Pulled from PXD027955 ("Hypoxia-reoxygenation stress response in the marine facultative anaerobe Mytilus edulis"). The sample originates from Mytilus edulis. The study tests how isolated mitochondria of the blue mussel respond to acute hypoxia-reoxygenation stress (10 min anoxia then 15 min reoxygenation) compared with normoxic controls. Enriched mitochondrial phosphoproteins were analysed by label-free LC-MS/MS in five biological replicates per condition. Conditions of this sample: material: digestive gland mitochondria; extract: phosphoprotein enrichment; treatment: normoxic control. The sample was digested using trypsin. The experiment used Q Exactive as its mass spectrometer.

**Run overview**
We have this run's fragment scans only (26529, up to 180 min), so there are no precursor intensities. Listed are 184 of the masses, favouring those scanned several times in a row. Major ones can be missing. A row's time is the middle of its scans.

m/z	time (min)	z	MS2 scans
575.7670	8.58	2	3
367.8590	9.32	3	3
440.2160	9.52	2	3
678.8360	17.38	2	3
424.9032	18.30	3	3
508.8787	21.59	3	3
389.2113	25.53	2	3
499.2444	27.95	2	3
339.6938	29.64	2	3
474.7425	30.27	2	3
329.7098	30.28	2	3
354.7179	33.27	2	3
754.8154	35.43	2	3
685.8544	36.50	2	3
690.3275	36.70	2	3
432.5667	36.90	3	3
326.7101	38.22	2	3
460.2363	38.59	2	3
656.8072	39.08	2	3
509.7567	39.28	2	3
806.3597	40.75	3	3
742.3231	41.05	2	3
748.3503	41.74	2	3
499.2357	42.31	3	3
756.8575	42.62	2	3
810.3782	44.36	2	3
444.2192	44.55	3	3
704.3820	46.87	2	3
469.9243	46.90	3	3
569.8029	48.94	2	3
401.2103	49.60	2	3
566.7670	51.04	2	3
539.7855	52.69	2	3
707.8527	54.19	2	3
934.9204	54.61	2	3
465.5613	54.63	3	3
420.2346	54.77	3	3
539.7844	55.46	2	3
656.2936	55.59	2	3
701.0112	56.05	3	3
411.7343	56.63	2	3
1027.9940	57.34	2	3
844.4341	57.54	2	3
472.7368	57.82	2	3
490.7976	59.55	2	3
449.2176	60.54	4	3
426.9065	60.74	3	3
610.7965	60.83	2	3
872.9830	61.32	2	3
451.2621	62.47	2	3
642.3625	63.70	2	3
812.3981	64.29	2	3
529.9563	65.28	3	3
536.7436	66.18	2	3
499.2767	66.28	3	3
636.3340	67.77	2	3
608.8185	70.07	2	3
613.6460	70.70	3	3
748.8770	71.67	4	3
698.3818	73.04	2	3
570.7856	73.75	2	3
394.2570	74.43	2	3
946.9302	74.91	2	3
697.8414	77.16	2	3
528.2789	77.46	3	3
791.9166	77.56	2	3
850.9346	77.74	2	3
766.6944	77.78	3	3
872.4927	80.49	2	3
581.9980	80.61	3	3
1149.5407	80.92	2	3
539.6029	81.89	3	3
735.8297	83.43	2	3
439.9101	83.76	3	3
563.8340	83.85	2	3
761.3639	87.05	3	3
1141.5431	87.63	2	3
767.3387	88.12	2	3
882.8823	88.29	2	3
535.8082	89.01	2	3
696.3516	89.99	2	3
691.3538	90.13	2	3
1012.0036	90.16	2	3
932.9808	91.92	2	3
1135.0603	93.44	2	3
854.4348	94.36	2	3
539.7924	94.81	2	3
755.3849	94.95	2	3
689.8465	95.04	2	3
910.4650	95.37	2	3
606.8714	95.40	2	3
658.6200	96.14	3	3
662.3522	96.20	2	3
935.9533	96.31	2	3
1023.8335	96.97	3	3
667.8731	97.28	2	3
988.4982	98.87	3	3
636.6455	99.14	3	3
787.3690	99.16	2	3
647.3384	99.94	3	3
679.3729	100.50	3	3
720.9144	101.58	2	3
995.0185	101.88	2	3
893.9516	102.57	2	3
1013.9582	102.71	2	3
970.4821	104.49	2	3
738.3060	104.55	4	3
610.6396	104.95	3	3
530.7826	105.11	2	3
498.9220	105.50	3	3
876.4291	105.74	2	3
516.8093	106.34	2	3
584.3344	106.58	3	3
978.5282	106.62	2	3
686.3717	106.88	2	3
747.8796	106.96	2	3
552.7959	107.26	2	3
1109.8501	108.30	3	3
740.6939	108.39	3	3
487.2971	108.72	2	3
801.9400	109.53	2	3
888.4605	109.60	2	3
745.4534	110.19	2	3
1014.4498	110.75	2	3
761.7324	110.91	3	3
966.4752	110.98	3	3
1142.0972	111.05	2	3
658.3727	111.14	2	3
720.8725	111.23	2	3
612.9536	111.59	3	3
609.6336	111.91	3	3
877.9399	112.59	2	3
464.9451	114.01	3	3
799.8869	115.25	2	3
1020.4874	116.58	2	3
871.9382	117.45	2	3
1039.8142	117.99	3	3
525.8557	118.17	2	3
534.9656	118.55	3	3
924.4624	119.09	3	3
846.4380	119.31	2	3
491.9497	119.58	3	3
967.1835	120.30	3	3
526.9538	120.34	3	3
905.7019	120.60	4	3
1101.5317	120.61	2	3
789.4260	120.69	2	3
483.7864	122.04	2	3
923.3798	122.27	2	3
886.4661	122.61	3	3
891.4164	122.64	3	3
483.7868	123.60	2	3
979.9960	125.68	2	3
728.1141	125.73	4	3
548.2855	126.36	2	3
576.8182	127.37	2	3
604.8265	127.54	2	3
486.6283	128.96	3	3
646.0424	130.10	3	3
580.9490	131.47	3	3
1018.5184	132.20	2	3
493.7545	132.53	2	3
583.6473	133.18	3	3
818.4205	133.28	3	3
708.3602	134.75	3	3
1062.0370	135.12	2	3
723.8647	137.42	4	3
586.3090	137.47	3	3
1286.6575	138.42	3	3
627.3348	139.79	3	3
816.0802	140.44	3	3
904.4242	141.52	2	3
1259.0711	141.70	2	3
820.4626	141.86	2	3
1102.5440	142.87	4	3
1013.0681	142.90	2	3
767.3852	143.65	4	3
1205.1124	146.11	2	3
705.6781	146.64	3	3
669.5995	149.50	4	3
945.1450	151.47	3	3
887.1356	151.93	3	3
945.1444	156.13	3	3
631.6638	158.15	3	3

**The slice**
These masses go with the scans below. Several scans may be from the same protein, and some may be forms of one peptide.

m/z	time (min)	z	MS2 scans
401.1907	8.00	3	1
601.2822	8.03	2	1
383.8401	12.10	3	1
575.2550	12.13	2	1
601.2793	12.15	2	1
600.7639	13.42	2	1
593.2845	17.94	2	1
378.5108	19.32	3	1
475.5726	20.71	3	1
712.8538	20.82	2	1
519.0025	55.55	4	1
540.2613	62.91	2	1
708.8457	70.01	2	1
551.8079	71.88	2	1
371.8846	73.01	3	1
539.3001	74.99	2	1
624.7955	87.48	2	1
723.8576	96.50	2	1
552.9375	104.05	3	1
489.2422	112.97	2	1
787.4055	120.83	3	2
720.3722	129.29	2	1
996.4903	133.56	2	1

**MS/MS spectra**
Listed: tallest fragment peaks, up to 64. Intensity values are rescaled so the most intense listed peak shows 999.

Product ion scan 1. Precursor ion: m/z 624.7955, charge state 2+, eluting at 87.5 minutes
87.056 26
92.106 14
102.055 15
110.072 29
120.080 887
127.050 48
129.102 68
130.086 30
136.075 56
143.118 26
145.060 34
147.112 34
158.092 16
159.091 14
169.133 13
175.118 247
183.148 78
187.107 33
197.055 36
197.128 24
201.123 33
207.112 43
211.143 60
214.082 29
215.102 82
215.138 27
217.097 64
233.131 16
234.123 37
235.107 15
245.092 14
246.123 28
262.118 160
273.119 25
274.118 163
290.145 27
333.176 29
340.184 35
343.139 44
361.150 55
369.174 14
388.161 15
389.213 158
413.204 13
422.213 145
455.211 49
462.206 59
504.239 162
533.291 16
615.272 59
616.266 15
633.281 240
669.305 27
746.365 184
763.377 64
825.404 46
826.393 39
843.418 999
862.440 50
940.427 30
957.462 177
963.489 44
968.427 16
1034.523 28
Ranked matches:
1) GSFNPLEDVDR [confident]
Source protein: ERGIC1 (MEDL_16667, A0A8S3QZH7)
Peak labels:
843.418 → y7
120.080 → F immonium
175.118 → y1
633.281 → y5
746.365 → y6
957.462 → y8
274.118 → b3-H2O
504.239 → y4
262.118 → internal FN
389.213 → y3
422.213 → y7 2+
183.148 → internal PL-CO
217.097 → internal SF-H2O
211.143 → internal PL
615.272 → y5-H2O
455.211 → internal PLED
127.050 → b2-H2O
825.404 → y7-H2O
207.112 → internal SF-CO
826.393 → y7-NH3
234.123 → internal FN-CO
340.184 → internal PLE
145.060 → b2
940.427 → y8-NH3
669.305 → internal PLEDVD
290.145 → y2
87.056 → N immonium
273.119 → y2-NH3
158.092 → y1-NH3
102.055 → E immonium
388.161 → b4-H2O
235.107 → internal SF
413.204 → y7-H2O 2+
Further peaks fit a co-eluting peptide: VDATVETSLGEK (2+), giving y1 147.112, b2 215.102, y3 333.176, y5 533.291, y7 763.377, y9 963.489

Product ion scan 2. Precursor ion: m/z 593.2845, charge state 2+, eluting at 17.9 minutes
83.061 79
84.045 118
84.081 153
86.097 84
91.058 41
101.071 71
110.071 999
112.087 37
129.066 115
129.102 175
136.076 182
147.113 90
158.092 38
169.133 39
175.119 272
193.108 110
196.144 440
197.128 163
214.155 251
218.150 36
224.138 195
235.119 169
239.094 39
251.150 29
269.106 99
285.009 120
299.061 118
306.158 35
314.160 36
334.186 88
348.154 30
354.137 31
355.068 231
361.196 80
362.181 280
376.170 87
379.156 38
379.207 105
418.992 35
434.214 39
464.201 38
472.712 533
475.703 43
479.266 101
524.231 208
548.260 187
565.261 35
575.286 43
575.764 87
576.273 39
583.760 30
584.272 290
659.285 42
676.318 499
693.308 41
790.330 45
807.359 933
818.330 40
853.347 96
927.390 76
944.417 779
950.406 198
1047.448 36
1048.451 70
Ranked matches:
1) QIHMQNQMR [confident]
Source protein: Plasminogen receptor (KT) (MEDL_8679, A0A8S3QFW2)
Peak labels:
110.071 → H immonium
807.359 → y6
944.417 → y7
472.712 → y7 2+
676.318 → y5
584.272 → prec-H2O 2+
362.181 → b3-NH3
175.119 → y1
214.155 → a2
224.138 → b2-H2O
548.260 → y4
84.045 → Q-NH3 immonium
379.207 → b3
269.106 → internal HM
86.097 → L/I immonium
361.196 → b3-H2O
927.390 → y7-NH3
101.071 → a1
790.330 → y6-NH3
659.285 → y5-NH3
434.214 → y3
464.201 → y7-NH3 2+
158.092 → y1-NH3
112.087 → R-NH3 immonium
306.158 → y2
251.150 → internal IH

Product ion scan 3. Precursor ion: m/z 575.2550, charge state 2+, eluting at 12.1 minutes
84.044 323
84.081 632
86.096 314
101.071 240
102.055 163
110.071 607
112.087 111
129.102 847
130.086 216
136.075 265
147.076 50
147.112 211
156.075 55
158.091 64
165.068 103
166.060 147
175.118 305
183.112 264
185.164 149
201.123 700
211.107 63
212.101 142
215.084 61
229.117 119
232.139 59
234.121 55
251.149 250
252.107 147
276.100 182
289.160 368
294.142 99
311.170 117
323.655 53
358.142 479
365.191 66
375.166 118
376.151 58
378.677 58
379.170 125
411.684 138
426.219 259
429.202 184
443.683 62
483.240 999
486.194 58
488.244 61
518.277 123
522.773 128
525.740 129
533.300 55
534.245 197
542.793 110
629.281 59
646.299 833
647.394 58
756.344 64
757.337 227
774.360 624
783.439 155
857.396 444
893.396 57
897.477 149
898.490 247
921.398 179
Ranked matches:
1) EVM(ox)QYGHGGR [fairly confident]
Source protein: ERGIC1 (MEDL_16667, A0A8S3QZH7)
Peak labels:
483.240 → y5
646.299 → y6
201.123 → a2
774.360 → y7
110.071 → H immonium
358.142 → b3-H2O
857.396 → y8-CH4SO
289.160 → y3
84.044 → E-H2O immonium
175.118 → y1
136.075 → Y immonium
426.219 → y4
101.071 → Q immonium
757.337 → y7-NH3
276.100 → internal M(ox)Q
921.398 → y8
102.055 → a1
252.107 → internal GHG
379.170 → y7-NH3 2+
229.117 → b2
375.166 → internal VM(ox)Q
112.087 → R-NH3 immonium
158.091 → y1-NH3
211.107 → b2-H2O
629.281 → y6-NH3
232.139 → y2
486.194 → b4-H2O
376.151 → b3
323.655 → y6 2+

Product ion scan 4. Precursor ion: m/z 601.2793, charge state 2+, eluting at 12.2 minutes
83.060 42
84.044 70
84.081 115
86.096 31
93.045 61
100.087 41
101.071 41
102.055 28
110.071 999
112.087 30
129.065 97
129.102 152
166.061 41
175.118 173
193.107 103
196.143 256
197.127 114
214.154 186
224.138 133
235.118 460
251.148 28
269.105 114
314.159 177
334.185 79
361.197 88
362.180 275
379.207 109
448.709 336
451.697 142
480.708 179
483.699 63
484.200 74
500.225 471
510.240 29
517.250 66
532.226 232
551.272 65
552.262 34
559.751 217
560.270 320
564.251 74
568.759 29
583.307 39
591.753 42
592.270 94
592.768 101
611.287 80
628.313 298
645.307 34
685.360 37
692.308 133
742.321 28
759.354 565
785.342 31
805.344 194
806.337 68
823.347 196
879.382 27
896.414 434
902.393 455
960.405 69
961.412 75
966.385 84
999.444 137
Compared with scan 2, the neutral mass is about 15.99 Da heavier. The peaks in common include that scan's b3 and y1. Moved by the same mass, divided by the ion's charge: scan 2's y4 to 564.251, y5 to 692.308, y6 to 823.347, y7 to 960.405, y7 2+ to 480.708.
Ranked matches:
1) QIHMQNQM(ox)R [confident]
Source protein: Plasminogen receptor (KT) (MEDL_8679, A0A8S3QFW2)
Peak labels:
110.071 → H immonium
759.354 → y6-CH4SO
896.414 → y7-CH4SO
448.709 → y7-CH4SO 2+
628.313 → y5-CH4SO
362.180 → b3-NH3
823.347 → y6
214.154 → a2
480.708 → y7 2+
175.118 → y1
224.138 → b2-H2O
692.308 → y5
379.207 → b3
592.768 → prec-NH3 2+
592.270 → prec-H2O 2+
361.197 → b3-H2O
961.412 → y7 M+1
564.251 → y4
84.044 → Q-NH3 immonium
960.405 → y7
101.071 → a1
86.096 → L/I immonium
112.087 → R-NH3 immonium
510.240 → b4

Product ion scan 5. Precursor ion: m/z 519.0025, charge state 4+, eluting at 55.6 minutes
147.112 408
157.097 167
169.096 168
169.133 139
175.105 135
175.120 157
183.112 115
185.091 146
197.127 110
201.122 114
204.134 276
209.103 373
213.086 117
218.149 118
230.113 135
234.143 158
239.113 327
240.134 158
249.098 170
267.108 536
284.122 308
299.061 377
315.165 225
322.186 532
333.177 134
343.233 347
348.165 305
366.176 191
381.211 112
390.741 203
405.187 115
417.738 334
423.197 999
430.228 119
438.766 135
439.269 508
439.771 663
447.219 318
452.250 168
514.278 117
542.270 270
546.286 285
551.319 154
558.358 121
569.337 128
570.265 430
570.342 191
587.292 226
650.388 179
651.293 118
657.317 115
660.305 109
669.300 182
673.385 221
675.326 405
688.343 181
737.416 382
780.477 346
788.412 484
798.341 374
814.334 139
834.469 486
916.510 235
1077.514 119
Ranked matches:
1) HEVGFQDDTQKIEVNEGK [confident]
Source protein: ERGIC1 (MEDL_16667, A0A8S3QZH7)
Peak labels:
423.197 → b4
267.108 → b2
788.412 → y7
570.265 → b5
147.112 → y1
675.326 → y6
239.113 → a2
447.219 → y4
348.165 → b3-H2O
546.286 → y5
204.134 → y2
542.270 → a5
916.510 → y8
315.165 → y3-H2O
366.176 → b3
249.098 → b2-H2O
333.177 → y3
514.278 → y9-NH3 2+
657.317 → y6-H2O
405.187 → b4-H2O
Further peaks fit a co-eluting peptide: TTPSVVAFSK (2+), giving y2 234.143, y3 381.211, y4 452.250, y5 551.319, y6 650.388, y7 737.416, y8 834.469

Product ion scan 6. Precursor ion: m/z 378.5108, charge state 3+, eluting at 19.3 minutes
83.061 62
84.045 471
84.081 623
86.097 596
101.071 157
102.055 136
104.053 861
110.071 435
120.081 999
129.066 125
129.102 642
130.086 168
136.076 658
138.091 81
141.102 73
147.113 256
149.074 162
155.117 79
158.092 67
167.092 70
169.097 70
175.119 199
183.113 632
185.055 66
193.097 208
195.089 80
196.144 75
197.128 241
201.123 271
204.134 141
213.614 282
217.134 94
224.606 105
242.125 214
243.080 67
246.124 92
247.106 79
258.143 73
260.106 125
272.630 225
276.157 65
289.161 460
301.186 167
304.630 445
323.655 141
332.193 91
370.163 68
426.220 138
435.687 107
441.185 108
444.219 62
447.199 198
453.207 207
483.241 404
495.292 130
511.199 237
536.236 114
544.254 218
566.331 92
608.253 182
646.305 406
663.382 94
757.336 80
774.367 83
Compared with scan 3, this peptide measures about 15.98 Da lighter. Shared peaks include scan 3's y1, y3, y4, y5, y6, y6 2+ and y7.
Ranked matches:
1) EVMQYGHGGR [confident]
Source protein: ERGIC1 (MEDL_16667, A0A8S3QZH7)
Peak labels:
104.053 → M immonium
136.076 → Y immonium
84.045 → E-H2O immonium
289.161 → y3
110.071 → H immonium
646.305 → y6
483.241 → y5
213.614 → y4 2+
201.123 → a2
242.125 → y5 2+
453.207 → y8 2+
175.119 → y1
101.071 → Q immonium
323.655 → y6 2+
426.220 → y4
102.055 → a1
774.367 → y7
757.336 → y7-NH3
158.092 → y1-NH3

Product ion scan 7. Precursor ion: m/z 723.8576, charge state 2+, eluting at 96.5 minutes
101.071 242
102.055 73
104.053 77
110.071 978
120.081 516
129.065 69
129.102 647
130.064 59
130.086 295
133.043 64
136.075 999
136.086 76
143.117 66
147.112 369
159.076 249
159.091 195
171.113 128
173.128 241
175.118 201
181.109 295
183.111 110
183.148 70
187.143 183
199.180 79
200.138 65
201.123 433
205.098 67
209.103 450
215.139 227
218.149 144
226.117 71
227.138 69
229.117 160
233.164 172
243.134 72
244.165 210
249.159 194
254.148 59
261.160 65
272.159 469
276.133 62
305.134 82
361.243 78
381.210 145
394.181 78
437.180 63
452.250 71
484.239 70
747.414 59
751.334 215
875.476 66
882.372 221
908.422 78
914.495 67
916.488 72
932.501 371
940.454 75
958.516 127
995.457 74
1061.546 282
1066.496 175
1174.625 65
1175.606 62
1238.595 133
Ranked matches:
1) HANAIEDMLAYAK [confident]
Source protein: PSMD1 (MEDL_53871, A0A8S3UG90)
Peak labels:
136.075 → Y immonium
110.071 → H immonium
129.102 → y1-H2O
209.103 → b2
201.123 → y2-NH3
147.112 → y1
130.086 → y1-NH3
181.109 → a2
215.139 → internal IE-CO
882.372 → b8
751.334 → b7
1066.496 → b10
381.210 → y3
218.149 → y2
1238.595 → y11
305.134 → b3-H2O
394.181 → b4
104.053 → M immonium
995.457 → b9
102.055 → E immonium
243.134 → internal IE
452.250 → y4
200.138 → y2-H2O

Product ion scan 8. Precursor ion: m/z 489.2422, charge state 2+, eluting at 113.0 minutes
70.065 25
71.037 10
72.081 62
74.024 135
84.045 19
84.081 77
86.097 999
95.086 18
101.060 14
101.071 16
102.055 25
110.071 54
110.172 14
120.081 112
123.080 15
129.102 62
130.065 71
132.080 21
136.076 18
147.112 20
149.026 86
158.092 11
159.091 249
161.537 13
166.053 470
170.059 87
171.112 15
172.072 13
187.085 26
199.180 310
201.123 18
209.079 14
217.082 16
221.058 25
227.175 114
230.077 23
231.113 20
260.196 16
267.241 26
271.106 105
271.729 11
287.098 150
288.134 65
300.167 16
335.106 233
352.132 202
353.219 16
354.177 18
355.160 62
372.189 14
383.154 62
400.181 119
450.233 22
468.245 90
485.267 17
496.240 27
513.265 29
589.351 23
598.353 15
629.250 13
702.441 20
Ranked matches:
1) LLGNDIWM(ox) [tentative]
Source protein: Plasminogen receptor (KT) (MEDL_8679, A0A8S3QFW2), if the peptide is right
Peak labels:
86.097 → L/I immonium
166.053 → y1
199.180 → a2
159.091 → W immonium
352.132 → y2
287.098 → internal GND
400.181 → internal LGND
227.175 → b2
288.134 → y2-CH4SO
513.265 → b5
496.240 → b5-NH3
102.055 → y1-CH4SO
230.077 → internal ND
171.112 → internal LG
172.072 → internal GN

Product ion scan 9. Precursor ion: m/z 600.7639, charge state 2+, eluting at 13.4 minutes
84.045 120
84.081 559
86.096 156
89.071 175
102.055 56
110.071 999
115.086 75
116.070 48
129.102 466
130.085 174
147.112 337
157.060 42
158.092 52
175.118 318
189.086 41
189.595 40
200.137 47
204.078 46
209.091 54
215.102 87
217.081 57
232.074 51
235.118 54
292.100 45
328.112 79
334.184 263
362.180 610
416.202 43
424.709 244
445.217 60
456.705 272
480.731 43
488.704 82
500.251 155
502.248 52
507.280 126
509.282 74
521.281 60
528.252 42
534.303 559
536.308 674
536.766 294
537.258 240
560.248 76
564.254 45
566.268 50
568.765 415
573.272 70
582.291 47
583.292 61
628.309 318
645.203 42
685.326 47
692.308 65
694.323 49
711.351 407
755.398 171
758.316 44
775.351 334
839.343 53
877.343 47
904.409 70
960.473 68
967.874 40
Compared with scan 4, this peptide measures about 1.03 Da lighter. The peaks in common include scan 4's y1, y4 and y5.
Ranked matches:
1) (pyro)-QIHM(ox)QNQM(ox)R [confident]
Source protein: Plasminogen receptor (KT) (MEDL_8679, A0A8S3QFW2)
Peak labels:
110.071 → H immonium
362.180 → b3
568.765 → prec-CH4SO 2+
775.351 → y6-CH4SO
628.309 → y5-CH4SO
175.118 → y1
456.705 → y7-CH4SO 2+
334.184 → a3
86.096 → L/I immonium
500.251 → y4-CH4SO
84.045 → a1
488.704 → y7 2+
573.272 → b5-CH4SO
692.308 → y5
445.217 → b4-CH4SO
839.343 → y6
158.092 → y1-NH3
564.254 → y4

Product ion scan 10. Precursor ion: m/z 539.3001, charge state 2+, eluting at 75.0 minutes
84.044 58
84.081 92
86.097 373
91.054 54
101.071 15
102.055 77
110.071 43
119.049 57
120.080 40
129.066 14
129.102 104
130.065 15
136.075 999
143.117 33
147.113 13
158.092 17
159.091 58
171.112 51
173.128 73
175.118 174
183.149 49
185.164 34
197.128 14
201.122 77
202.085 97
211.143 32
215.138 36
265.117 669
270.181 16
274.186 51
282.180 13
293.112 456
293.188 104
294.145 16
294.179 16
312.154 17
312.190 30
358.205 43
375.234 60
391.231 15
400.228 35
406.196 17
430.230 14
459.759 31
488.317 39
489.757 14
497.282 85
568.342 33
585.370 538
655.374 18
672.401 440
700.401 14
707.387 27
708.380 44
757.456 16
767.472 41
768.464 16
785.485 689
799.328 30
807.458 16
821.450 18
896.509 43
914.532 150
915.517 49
Ranked matches:
1) YELSPITVR [confident]
Source protein: ERGIC1 (MEDL_16667, A0A8S3QZH7)
Peak labels:
136.075 → Y immonium
785.485 → y7
265.117 → a2
585.370 → y5
293.112 → b2
672.401 → y6
86.097 → L/I immonium
175.118 → y1
914.532 → y8
293.188 → y5 2+
102.055 → E immonium
201.122 → internal LS
173.128 → internal LS-CO
375.234 → y3
84.044 → E-H2O immonium
274.186 → y2
183.149 → internal PI-CO
358.205 → y3-NH3
896.509 → y8-H2O
767.472 → y7-H2O
488.317 → y4
215.138 → internal IT
568.342 → y5-NH3
211.143 → internal PI
312.190 → internal PIT
655.374 → y6-NH3
406.196 → b3
158.092 → y1-NH3
294.179 → internal PIT-H2O
768.464 → y7-NH3
197.128 → internal IT-H2O

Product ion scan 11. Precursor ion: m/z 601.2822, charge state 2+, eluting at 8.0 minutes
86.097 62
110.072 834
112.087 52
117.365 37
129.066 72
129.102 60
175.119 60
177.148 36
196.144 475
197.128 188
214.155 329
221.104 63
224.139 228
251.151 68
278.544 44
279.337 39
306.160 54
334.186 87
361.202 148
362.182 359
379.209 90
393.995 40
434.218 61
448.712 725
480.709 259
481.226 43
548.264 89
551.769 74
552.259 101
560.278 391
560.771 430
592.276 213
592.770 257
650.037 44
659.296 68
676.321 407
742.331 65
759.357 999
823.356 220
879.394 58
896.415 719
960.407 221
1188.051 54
The same precursor as scan 4, but 4 min earlier. A modification may sit on another residue here, which would move the fragments between the two sites. Recurring here: scan 4's b3, y1, y6, y7 and y7 2+.
Ranked matches:
1) QIHM(ox)QNQMR [confident]
Source protein: Plasminogen receptor (KT) (MEDL_8679, A0A8S3QFW2)
Peak labels:
759.357 → y6-CH4SO
110.072 → H immonium
448.712 → b7 2+
896.415 → b7
676.321 → y5
362.182 → b3-NH3
214.155 → a2
480.709 → y7 2+
592.770 → prec-NH3 2+
224.139 → b2-H2O
960.407 → y7
823.356 → y6
592.276 → prec-H2O 2+
361.202 → b3-H2O
379.209 → b3
548.264 → y4
251.151 → internal IH
659.296 → y5-NH3
86.097 → L/I immonium
434.218 → y3
175.119 → y1
306.160 → y2
112.087 → R-NH3 immonium

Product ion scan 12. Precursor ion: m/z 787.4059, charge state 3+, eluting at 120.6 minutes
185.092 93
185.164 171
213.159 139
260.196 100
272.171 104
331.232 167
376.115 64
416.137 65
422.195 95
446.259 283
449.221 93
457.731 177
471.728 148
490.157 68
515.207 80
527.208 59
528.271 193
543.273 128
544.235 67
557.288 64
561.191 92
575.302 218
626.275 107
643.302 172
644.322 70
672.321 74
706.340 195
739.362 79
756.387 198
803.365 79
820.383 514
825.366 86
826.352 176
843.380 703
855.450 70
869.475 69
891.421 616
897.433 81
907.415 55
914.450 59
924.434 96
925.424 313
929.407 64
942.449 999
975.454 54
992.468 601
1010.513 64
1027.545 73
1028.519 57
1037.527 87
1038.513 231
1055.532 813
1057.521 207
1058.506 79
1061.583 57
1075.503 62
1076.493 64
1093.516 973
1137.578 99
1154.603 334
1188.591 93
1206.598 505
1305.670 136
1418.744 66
Ranked matches: unassigned

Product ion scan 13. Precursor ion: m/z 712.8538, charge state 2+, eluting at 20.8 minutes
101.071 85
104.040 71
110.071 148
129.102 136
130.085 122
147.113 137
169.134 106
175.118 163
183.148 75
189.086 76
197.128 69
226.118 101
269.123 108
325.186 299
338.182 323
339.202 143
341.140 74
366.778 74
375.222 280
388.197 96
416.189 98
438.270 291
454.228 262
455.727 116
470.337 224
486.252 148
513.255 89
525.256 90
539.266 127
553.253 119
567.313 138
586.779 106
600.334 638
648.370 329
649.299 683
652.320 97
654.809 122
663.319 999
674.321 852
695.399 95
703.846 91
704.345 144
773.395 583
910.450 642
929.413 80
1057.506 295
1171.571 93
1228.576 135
Ranked matches:
1) VPGNFHVSTHSSR [confident]
Source protein: ERGIC1 (MEDL_16667, A0A8S3QZH7)
Peak labels:
663.319 → y12 2+
674.321 → y6
910.450 → y8
773.395 → y7
1057.506 → y9
175.118 → y1
110.071 → H immonium
704.345 → prec-NH3 2+
1228.576 → y11
654.809 → y12-NH3 2+
553.253 → internal PGNFH
455.727 → y8 2+
269.123 → internal PGN
169.134 → a2
416.189 → internal PGNF
652.320 → b6
1171.571 → y10
703.846 → prec-H2O 2+
189.086 → internal ST
197.128 → b2

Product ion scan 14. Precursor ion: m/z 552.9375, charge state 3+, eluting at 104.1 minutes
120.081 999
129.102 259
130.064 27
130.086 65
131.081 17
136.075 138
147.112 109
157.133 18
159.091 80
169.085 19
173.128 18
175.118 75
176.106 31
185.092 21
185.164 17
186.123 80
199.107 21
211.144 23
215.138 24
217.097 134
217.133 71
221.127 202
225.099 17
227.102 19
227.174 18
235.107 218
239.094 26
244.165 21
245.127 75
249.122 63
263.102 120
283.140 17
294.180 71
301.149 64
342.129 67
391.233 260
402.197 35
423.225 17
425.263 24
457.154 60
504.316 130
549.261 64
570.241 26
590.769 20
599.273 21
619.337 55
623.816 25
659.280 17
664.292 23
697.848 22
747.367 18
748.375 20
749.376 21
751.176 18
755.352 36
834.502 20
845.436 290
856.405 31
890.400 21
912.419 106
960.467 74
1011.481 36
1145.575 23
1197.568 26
Ranked matches:
1) FDFTGKDPEDLPFK via the M+1 peak [confident]
Source protein: CRK (MEDL_38446, A0A8S3T335)
Peak labels:
120.081 → F immonium
845.436 → y7
391.233 → y3
129.102 → y1-H2O
235.107 → a2
221.127 → internal FT-CO
504.316 → y4
263.102 → b2
147.112 → y1
186.123 → internal GK
245.127 → internal PF
960.467 → y8
217.133 → internal PF-CO
294.180 → y2
342.129 → internal DPE
130.086 → y1-NH3
301.149 → internal GKD
249.122 → internal FT
457.154 → internal DPED
619.337 → y5
755.352 → b13 2+
402.197 → internal TGKD
623.816 → y11 2+
1145.575 → y10
211.144 → internal LP
749.376 → y6 M+1
199.107 → internal PE-CO
890.400 → b8-H2O
748.375 → y6
227.102 → internal PE
423.225 → y7 2+

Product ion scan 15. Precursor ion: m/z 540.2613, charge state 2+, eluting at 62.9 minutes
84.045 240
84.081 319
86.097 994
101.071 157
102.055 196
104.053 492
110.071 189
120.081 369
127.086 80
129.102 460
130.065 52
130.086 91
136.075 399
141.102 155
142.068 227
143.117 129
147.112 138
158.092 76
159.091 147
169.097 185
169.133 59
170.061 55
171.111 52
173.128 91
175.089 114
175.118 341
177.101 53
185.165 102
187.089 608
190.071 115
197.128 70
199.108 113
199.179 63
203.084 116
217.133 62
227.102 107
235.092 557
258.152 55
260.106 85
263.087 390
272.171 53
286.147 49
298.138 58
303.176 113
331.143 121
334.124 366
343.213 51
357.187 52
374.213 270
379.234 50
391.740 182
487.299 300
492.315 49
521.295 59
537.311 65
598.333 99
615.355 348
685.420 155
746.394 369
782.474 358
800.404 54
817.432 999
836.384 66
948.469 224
Ranked matches:
1) MMAMQIAGAR [confident]
Source protein: Plasminogen receptor (KT) (MEDL_8679, A0A8S3QFW2)
Peak labels:
817.432 → y8
86.097 → L/I immonium
235.092 → a2
104.053 → M immonium
263.087 → b2
746.394 → y7
334.124 → b3
615.355 → y6
175.118 → y1
487.299 → y5
374.213 → y4
84.045 → Q-NH3 immonium
948.469 → y9
101.071 → Q immonium
331.143 → internal AMQ
203.084 → internal MA
175.089 → internal MA-CO
303.176 → y3
598.333 → y6-NH3
260.106 → internal MQ
158.092 → y1-NH3
800.404 → y8-NH3
357.187 → y4-NH3
286.147 → y3-NH3

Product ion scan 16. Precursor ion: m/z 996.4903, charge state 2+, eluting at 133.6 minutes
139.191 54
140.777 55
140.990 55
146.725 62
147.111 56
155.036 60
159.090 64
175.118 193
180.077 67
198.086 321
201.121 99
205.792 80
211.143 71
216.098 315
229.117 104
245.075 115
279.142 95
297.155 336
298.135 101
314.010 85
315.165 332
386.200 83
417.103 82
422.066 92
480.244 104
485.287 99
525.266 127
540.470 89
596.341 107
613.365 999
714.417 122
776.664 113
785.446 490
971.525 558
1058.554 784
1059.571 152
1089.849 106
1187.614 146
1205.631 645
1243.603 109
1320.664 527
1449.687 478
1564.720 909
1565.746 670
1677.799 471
Ranked matches:
1) QSVIDEDFSWATPIVER [confident]
Source protein: Large ribosomal subunit protein uL30m (MEDL_17889, A0A8S3R8B4)
Peak labels:
613.365 → y5
1564.720 → y13
1058.554 → y9
1205.631 → y10
971.525 → y8
1320.664 → y11
785.446 → y7
1449.687 → y12
1677.799 → y14
297.155 → b3-H2O
315.165 → b3
198.086 → b2-H2O
216.098 → b2
175.118 → y1
1187.614 → y10-H2O
525.266 → b5-H2O
714.417 → y6
245.075 → internal DE
596.341 → y5-NH3
229.117 → internal ID
298.135 → b3-NH3
201.121 → internal ID-CO
386.200 → y3-NH3
211.143 → internal PI
159.090 → W immonium

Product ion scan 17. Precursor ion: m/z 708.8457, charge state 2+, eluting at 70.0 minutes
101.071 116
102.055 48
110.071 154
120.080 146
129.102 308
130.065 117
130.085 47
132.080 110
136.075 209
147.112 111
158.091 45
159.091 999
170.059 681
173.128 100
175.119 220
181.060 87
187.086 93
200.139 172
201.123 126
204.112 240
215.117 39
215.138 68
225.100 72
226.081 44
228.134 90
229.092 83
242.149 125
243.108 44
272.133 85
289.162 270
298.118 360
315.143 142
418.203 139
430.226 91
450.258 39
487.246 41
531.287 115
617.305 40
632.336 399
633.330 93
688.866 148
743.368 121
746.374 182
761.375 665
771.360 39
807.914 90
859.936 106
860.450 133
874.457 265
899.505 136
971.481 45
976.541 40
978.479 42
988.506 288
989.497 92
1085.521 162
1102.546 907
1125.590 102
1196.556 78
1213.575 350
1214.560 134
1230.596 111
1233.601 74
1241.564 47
Ranked matches:
1) WQNNIETLENR [confident]
Source protein: Uncharacterized protein (MEDL_60557, A0A8S3USZ6)
Peak labels:
159.091 → W immonium
1102.546 → y9
761.375 → y6
632.336 → y5
298.118 → b2-NH3
1213.575 → y10-NH3
988.506 → y8
289.162 → y2
874.457 → y7
175.119 → y1
200.139 → internal NI-CO
1085.521 → y9-NH3
315.143 → b2
418.203 → y3
743.368 → y6-H2O
101.071 → Q immonium
531.287 → y4
1230.596 → y10
228.134 → internal NI
272.133 → y2-NH3
229.092 → internal NN
215.138 → internal TL
102.055 → E immonium
971.481 → y8-NH3
158.091 → y1-NH3
243.108 → internal QN

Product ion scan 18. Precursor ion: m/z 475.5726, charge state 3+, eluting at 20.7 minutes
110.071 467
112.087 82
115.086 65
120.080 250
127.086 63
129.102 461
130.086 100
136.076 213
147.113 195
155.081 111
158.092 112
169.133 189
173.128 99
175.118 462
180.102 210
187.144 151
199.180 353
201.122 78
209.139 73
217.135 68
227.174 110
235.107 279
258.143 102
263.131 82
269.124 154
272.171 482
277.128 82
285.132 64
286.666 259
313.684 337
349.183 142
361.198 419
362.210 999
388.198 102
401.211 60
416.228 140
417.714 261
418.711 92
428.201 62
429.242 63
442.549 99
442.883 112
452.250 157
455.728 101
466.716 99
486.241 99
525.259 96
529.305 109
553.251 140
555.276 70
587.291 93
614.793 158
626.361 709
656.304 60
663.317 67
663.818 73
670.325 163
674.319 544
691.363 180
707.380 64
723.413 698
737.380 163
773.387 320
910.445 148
The same neutral mass as scan 13, in a different charge state and at about the same time. The peaks in common include scan 13's y1, y6, y7, y8, y8 2+ and y12 2+.
Ranked matches:
1) VPGNFHVSTHSSR [confident]
Source protein: ERGIC1 (MEDL_16667, A0A8S3QZH7)
Peak labels:
674.319 → y6
110.071 → H immonium
175.118 → y1
773.387 → y7
120.080 → F immonium
169.133 → a2
614.793 → y11 2+
269.124 → internal PGN
910.445 → y8
349.183 → y3
553.251 → internal PGNFH
158.092 → y1-NH3
442.883 → y12 3+ M+1
455.728 → y8 2+
442.549 → y12 3+
486.241 → y4
587.291 → y5
112.087 → R-NH3 immonium
663.818 → y12 2+ M+1
663.317 → y12 2+
656.304 → y6-H2O

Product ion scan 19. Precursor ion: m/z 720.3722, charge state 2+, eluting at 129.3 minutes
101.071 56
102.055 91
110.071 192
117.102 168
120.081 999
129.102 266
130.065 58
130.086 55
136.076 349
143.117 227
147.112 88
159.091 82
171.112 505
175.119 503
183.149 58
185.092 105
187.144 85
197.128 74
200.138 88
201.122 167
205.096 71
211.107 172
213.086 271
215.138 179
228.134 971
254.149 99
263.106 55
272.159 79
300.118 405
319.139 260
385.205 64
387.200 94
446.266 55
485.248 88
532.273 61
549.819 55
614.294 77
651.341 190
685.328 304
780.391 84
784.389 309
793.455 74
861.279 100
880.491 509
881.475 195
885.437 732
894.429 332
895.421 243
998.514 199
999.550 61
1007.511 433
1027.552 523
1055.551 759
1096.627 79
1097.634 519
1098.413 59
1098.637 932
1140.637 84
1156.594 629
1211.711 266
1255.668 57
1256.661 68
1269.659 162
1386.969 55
Ranked matches:
1) SPDLFSFTVTGLR [fairly confident]
Source protein: ATP6AP2 (MEDL_63462, A0A8S3V153)
Peak labels:
120.081 → F immonium
1027.552 → y9
880.491 → y8
175.119 → y1
300.118 → b3
895.421 → b8
185.092 → b2
254.149 → internal TGL-H2O
1140.637 → y10
272.159 → internal TGL
793.455 → y7
1256.661 → y11 M+1
1255.668 → y11
446.266 → y4
Further peaks fit a co-eluting peptide: VALTGLTVAEYFR (2+), giving b2 171.112, y3 485.248, y4 614.294, y5 685.328, y9 1055.551, y10 1156.594

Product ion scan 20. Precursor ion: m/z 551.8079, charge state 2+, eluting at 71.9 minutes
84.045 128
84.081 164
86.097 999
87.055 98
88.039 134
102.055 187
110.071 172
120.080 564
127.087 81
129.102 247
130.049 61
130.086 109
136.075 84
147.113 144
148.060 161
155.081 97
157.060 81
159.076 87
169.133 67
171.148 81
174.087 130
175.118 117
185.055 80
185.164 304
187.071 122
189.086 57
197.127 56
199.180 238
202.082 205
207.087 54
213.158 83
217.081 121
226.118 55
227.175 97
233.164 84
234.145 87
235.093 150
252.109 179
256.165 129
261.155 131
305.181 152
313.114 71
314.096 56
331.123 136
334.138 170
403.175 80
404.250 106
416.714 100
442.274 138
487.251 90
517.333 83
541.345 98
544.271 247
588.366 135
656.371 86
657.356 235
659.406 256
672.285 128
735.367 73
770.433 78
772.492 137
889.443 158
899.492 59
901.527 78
Ranked matches:
1) NSELAALVASK [confident]
Source protein: PSMD1 (MEDL_53871, A0A8S3UG90)
Peak labels:
86.097 → L/I immonium
659.406 → y7
129.102 → y1-H2O
202.082 → b2
102.055 → E immonium
84.081 → K-NH3 immonium
305.181 → y3
147.113 → y1
772.492 → y8
331.123 → b3
588.366 → y6
174.087 → a2
256.165 → internal LAA
84.045 → E-H2O immonium
130.086 → y1-NH3
404.250 → y4
87.055 → a1
234.145 → y2
517.333 → y5
185.055 → b2-NH3
901.527 → y9
313.114 → b3-H2O
314.096 → b3-NH3

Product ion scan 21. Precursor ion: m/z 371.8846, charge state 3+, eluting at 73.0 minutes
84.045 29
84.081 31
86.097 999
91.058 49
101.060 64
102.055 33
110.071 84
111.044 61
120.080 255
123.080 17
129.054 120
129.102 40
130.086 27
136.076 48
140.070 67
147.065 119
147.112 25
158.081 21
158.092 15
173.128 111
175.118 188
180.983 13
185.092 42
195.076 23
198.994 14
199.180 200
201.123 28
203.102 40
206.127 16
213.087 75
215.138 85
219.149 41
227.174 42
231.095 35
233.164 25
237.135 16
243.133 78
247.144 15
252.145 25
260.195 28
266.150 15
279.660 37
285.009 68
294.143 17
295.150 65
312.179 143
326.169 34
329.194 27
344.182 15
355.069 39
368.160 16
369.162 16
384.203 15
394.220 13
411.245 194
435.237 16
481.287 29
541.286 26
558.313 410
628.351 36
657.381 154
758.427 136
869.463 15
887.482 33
Ranked matches:
1) LLETVFVHR [confident]
Source protein: very-long-chain enoyl-CoA reductase (MEDL_17053, A0A8S3R6L9)
Peak labels:
86.097 → L/I immonium
558.313 → y4
120.080 → F immonium
199.180 → a2
411.245 → y3
175.118 → y1
657.381 → y5
312.179 → y2
758.427 → y6
173.128 → internal TV-CO
215.138 → internal LE-CO
110.071 → H immonium
243.133 → internal LE
213.087 → internal ET-H2O
295.150 → y2-NH3
227.174 → b2
219.149 → internal VF-CO
203.102 → internal ET-CO
279.660 → y4 2+
231.095 → internal ET
326.169 → internal LET-H2O
102.055 → E immonium
887.482 → y7
84.045 → E-H2O immonium
201.123 → internal TV
329.194 → y5 2+
541.286 → y4-NH3
237.135 → internal VH
435.237 → y7-H2O 2+
206.127 → y3 2+
344.182 → internal LET
384.203 → internal FVH
247.144 → internal VF
869.463 → y7-H2O
158.092 → y1-NH3
394.220 → y3-NH3

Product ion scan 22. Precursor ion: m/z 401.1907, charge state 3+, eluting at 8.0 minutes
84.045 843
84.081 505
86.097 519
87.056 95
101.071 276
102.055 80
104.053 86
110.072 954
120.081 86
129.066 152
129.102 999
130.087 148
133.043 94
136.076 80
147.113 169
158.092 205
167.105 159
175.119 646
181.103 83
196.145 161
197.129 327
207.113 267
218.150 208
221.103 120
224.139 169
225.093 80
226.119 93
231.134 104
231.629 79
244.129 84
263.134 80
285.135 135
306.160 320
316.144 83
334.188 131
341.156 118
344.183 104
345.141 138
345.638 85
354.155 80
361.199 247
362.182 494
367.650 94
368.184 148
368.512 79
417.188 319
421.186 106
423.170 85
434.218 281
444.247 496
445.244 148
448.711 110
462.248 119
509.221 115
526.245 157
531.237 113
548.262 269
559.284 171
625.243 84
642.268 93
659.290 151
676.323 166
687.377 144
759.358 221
Same neutral mass as scan 11, at another charge and at about the same time. Shared peaks include that scan's b7 2+, y1, y2, y3, y4 and y5.
Ranked matches:
1) QIHM(ox)QNQMR [confident]
Source protein: Plasminogen receptor (KT) (MEDL_8679, A0A8S3QFW2)
Peak labels:
110.072 → H immonium
84.045 → Q-NH3 immonium
175.119 → y1
86.097 → L/I immonium
362.182 → b3-NH3
306.160 → y2
417.188 → y3-NH3
434.218 → y3
101.071 → a1
548.262 → y4
361.199 → b3-H2O
759.358 → y6-CH4SO
158.092 → y1-NH3
224.139 → b2-H2O
676.323 → y5
526.245 → b4
659.290 → y5-NH3
462.248 → b4-CH4SO
509.221 → b4-NH3
531.237 → y4-NH3
448.711 → b7 2+
87.056 → N immonium
104.053 → M immonium
181.103 → b3-H2O 2+

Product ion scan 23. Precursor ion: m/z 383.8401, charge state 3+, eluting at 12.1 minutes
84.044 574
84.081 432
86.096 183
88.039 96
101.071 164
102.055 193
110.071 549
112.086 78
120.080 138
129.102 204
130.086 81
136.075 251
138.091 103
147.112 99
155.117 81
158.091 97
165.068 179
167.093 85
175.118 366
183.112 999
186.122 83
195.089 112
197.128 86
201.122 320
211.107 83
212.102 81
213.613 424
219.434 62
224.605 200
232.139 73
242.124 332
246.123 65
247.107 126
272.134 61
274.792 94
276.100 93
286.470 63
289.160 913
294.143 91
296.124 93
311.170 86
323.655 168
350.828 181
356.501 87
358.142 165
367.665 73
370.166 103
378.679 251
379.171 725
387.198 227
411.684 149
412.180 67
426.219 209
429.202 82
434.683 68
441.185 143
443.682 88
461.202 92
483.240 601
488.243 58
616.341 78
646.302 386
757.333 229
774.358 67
The same neutral mass as scan 3, in a different charge state and at about the same time. Shared peaks include that scan's y1, y2, y3, y4, y5, y6, y6 2+ and y7.
Ranked matches:
1) EVM(ox)QYGHGGR [confident]
Source protein: ERGIC1 (MEDL_16667, A0A8S3QZH7)
Peak labels:
289.160 → y3
379.171 → y7-NH3 2+
483.240 → y5
84.044 → E-H2O immonium
110.071 → H immonium
213.613 → y4 2+
646.302 → y6
175.118 → y1
242.124 → y5 2+
201.122 → a2
136.075 → Y immonium
757.333 → y7-NH3
426.219 → y4
102.055 → a1
323.655 → y6 2+
358.142 → b3-H2O
101.071 → Q immonium
158.091 → y1-NH3
276.100 → internal M(ox)Q
461.202 → y8 2+
211.107 → b2-H2O
429.202 → y8-CH4SO 2+
112.086 → R-NH3 immonium
232.139 → y2
774.358 → y7
272.134 → y3-NH3

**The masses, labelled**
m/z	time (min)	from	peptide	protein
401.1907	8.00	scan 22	QIHM(ox)QNQMR	Plasminogen receptor (KT) (A0A8S3QFW2)
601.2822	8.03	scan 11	QIHM(ox)QNQMR	Plasminogen receptor (KT) (A0A8S3QFW2)
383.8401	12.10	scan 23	EVM(ox)QYGHGGR	ERGIC1 (A0A8S3QZH7)
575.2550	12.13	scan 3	EVM(ox)QYGHGGR	ERGIC1 (A0A8S3QZH7)
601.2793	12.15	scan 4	QIHMQNQM(ox)R	Plasminogen receptor (KT) (A0A8S3QFW2)
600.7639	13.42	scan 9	(pyro)-QIHM(ox)QNQM(ox)R	Plasminogen receptor (KT) (A0A8S3QFW2)
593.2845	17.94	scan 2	QIHMQNQMR	Plasminogen receptor (KT) (A0A8S3QFW2)
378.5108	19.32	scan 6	EVMQYGHGGR	ERGIC1 (A0A8S3QZH7)
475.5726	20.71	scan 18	VPGNFHVSTHSSR	ERGIC1 (A0A8S3QZH7)
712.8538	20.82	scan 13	VPGNFHVSTHSSR	ERGIC1 (A0A8S3QZH7)
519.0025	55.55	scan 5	HEVGFQDDTQKIEVNEGK	ERGIC1 (A0A8S3QZH7)
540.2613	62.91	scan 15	MMAMQIAGAR	Plasminogen receptor (KT) (A0A8S3QFW2)
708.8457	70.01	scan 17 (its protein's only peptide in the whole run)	WQNNIETLENR	Uncharacterized protein (A0A8S3USZ6) (rests on one peptide)
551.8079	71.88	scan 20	NSELAALVASK	PSMD1 (A0A8S3UG90)
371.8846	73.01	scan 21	LLETVFVHR	very-long-chain enoyl-CoA reductase (A0A8S3R6L9)
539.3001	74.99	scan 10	YELSPITVR	ERGIC1 (A0A8S3QZH7)
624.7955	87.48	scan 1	GSFNPLEDVDR	ERGIC1 (A0A8S3QZH7)
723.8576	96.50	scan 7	HANAIEDMLAYAK	PSMD1 (A0A8S3UG90)
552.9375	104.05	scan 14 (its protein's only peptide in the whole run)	FDFTGKDPEDLPFK via the M+1 peak	CRK (A0A8S3T335) (rests on one peptide)
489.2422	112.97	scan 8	LLGNDIWM(ox) (uncertain)	Plasminogen receptor (KT) (A0A8S3QFW2), if the peptide is right
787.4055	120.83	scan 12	unassigned	-
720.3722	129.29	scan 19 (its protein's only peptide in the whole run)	SPDLFSFTVTGLR	ATP6AP2 (A0A8S3V153) (rests on one peptide)
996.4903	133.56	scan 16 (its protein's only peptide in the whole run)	QSVIDEDFSWATPIVER	Large ribosomal subunit protein uL30m (A0A8S3R8B4) (rests on one peptide)

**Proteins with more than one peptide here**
- Scans 1, 3, 5, 6, 10, 13, 18 and 23: 5 peptides of ERGIC1 (MEDL_16667, A0A8S3QZH7). These scans cover residues 95-112, 125-137, 166-176, 250-259 and 268-276 of its 325 residues.
- Scans 2, 4, 9, 11, 15 and 22: 2 peptides of Plasminogen receptor (KT) (MEDL_8679, A0A8S3QFW2). These scans cover residues 31-39 and 42-51 of its 153 residues. Scan 8 may belong here too.
- Scans 7 and 20: 2 peptides of PSMD1 (MEDL_53871, A0A8S3UG90). These scans cover residues 57-67 and 522-534 of its 985 residues.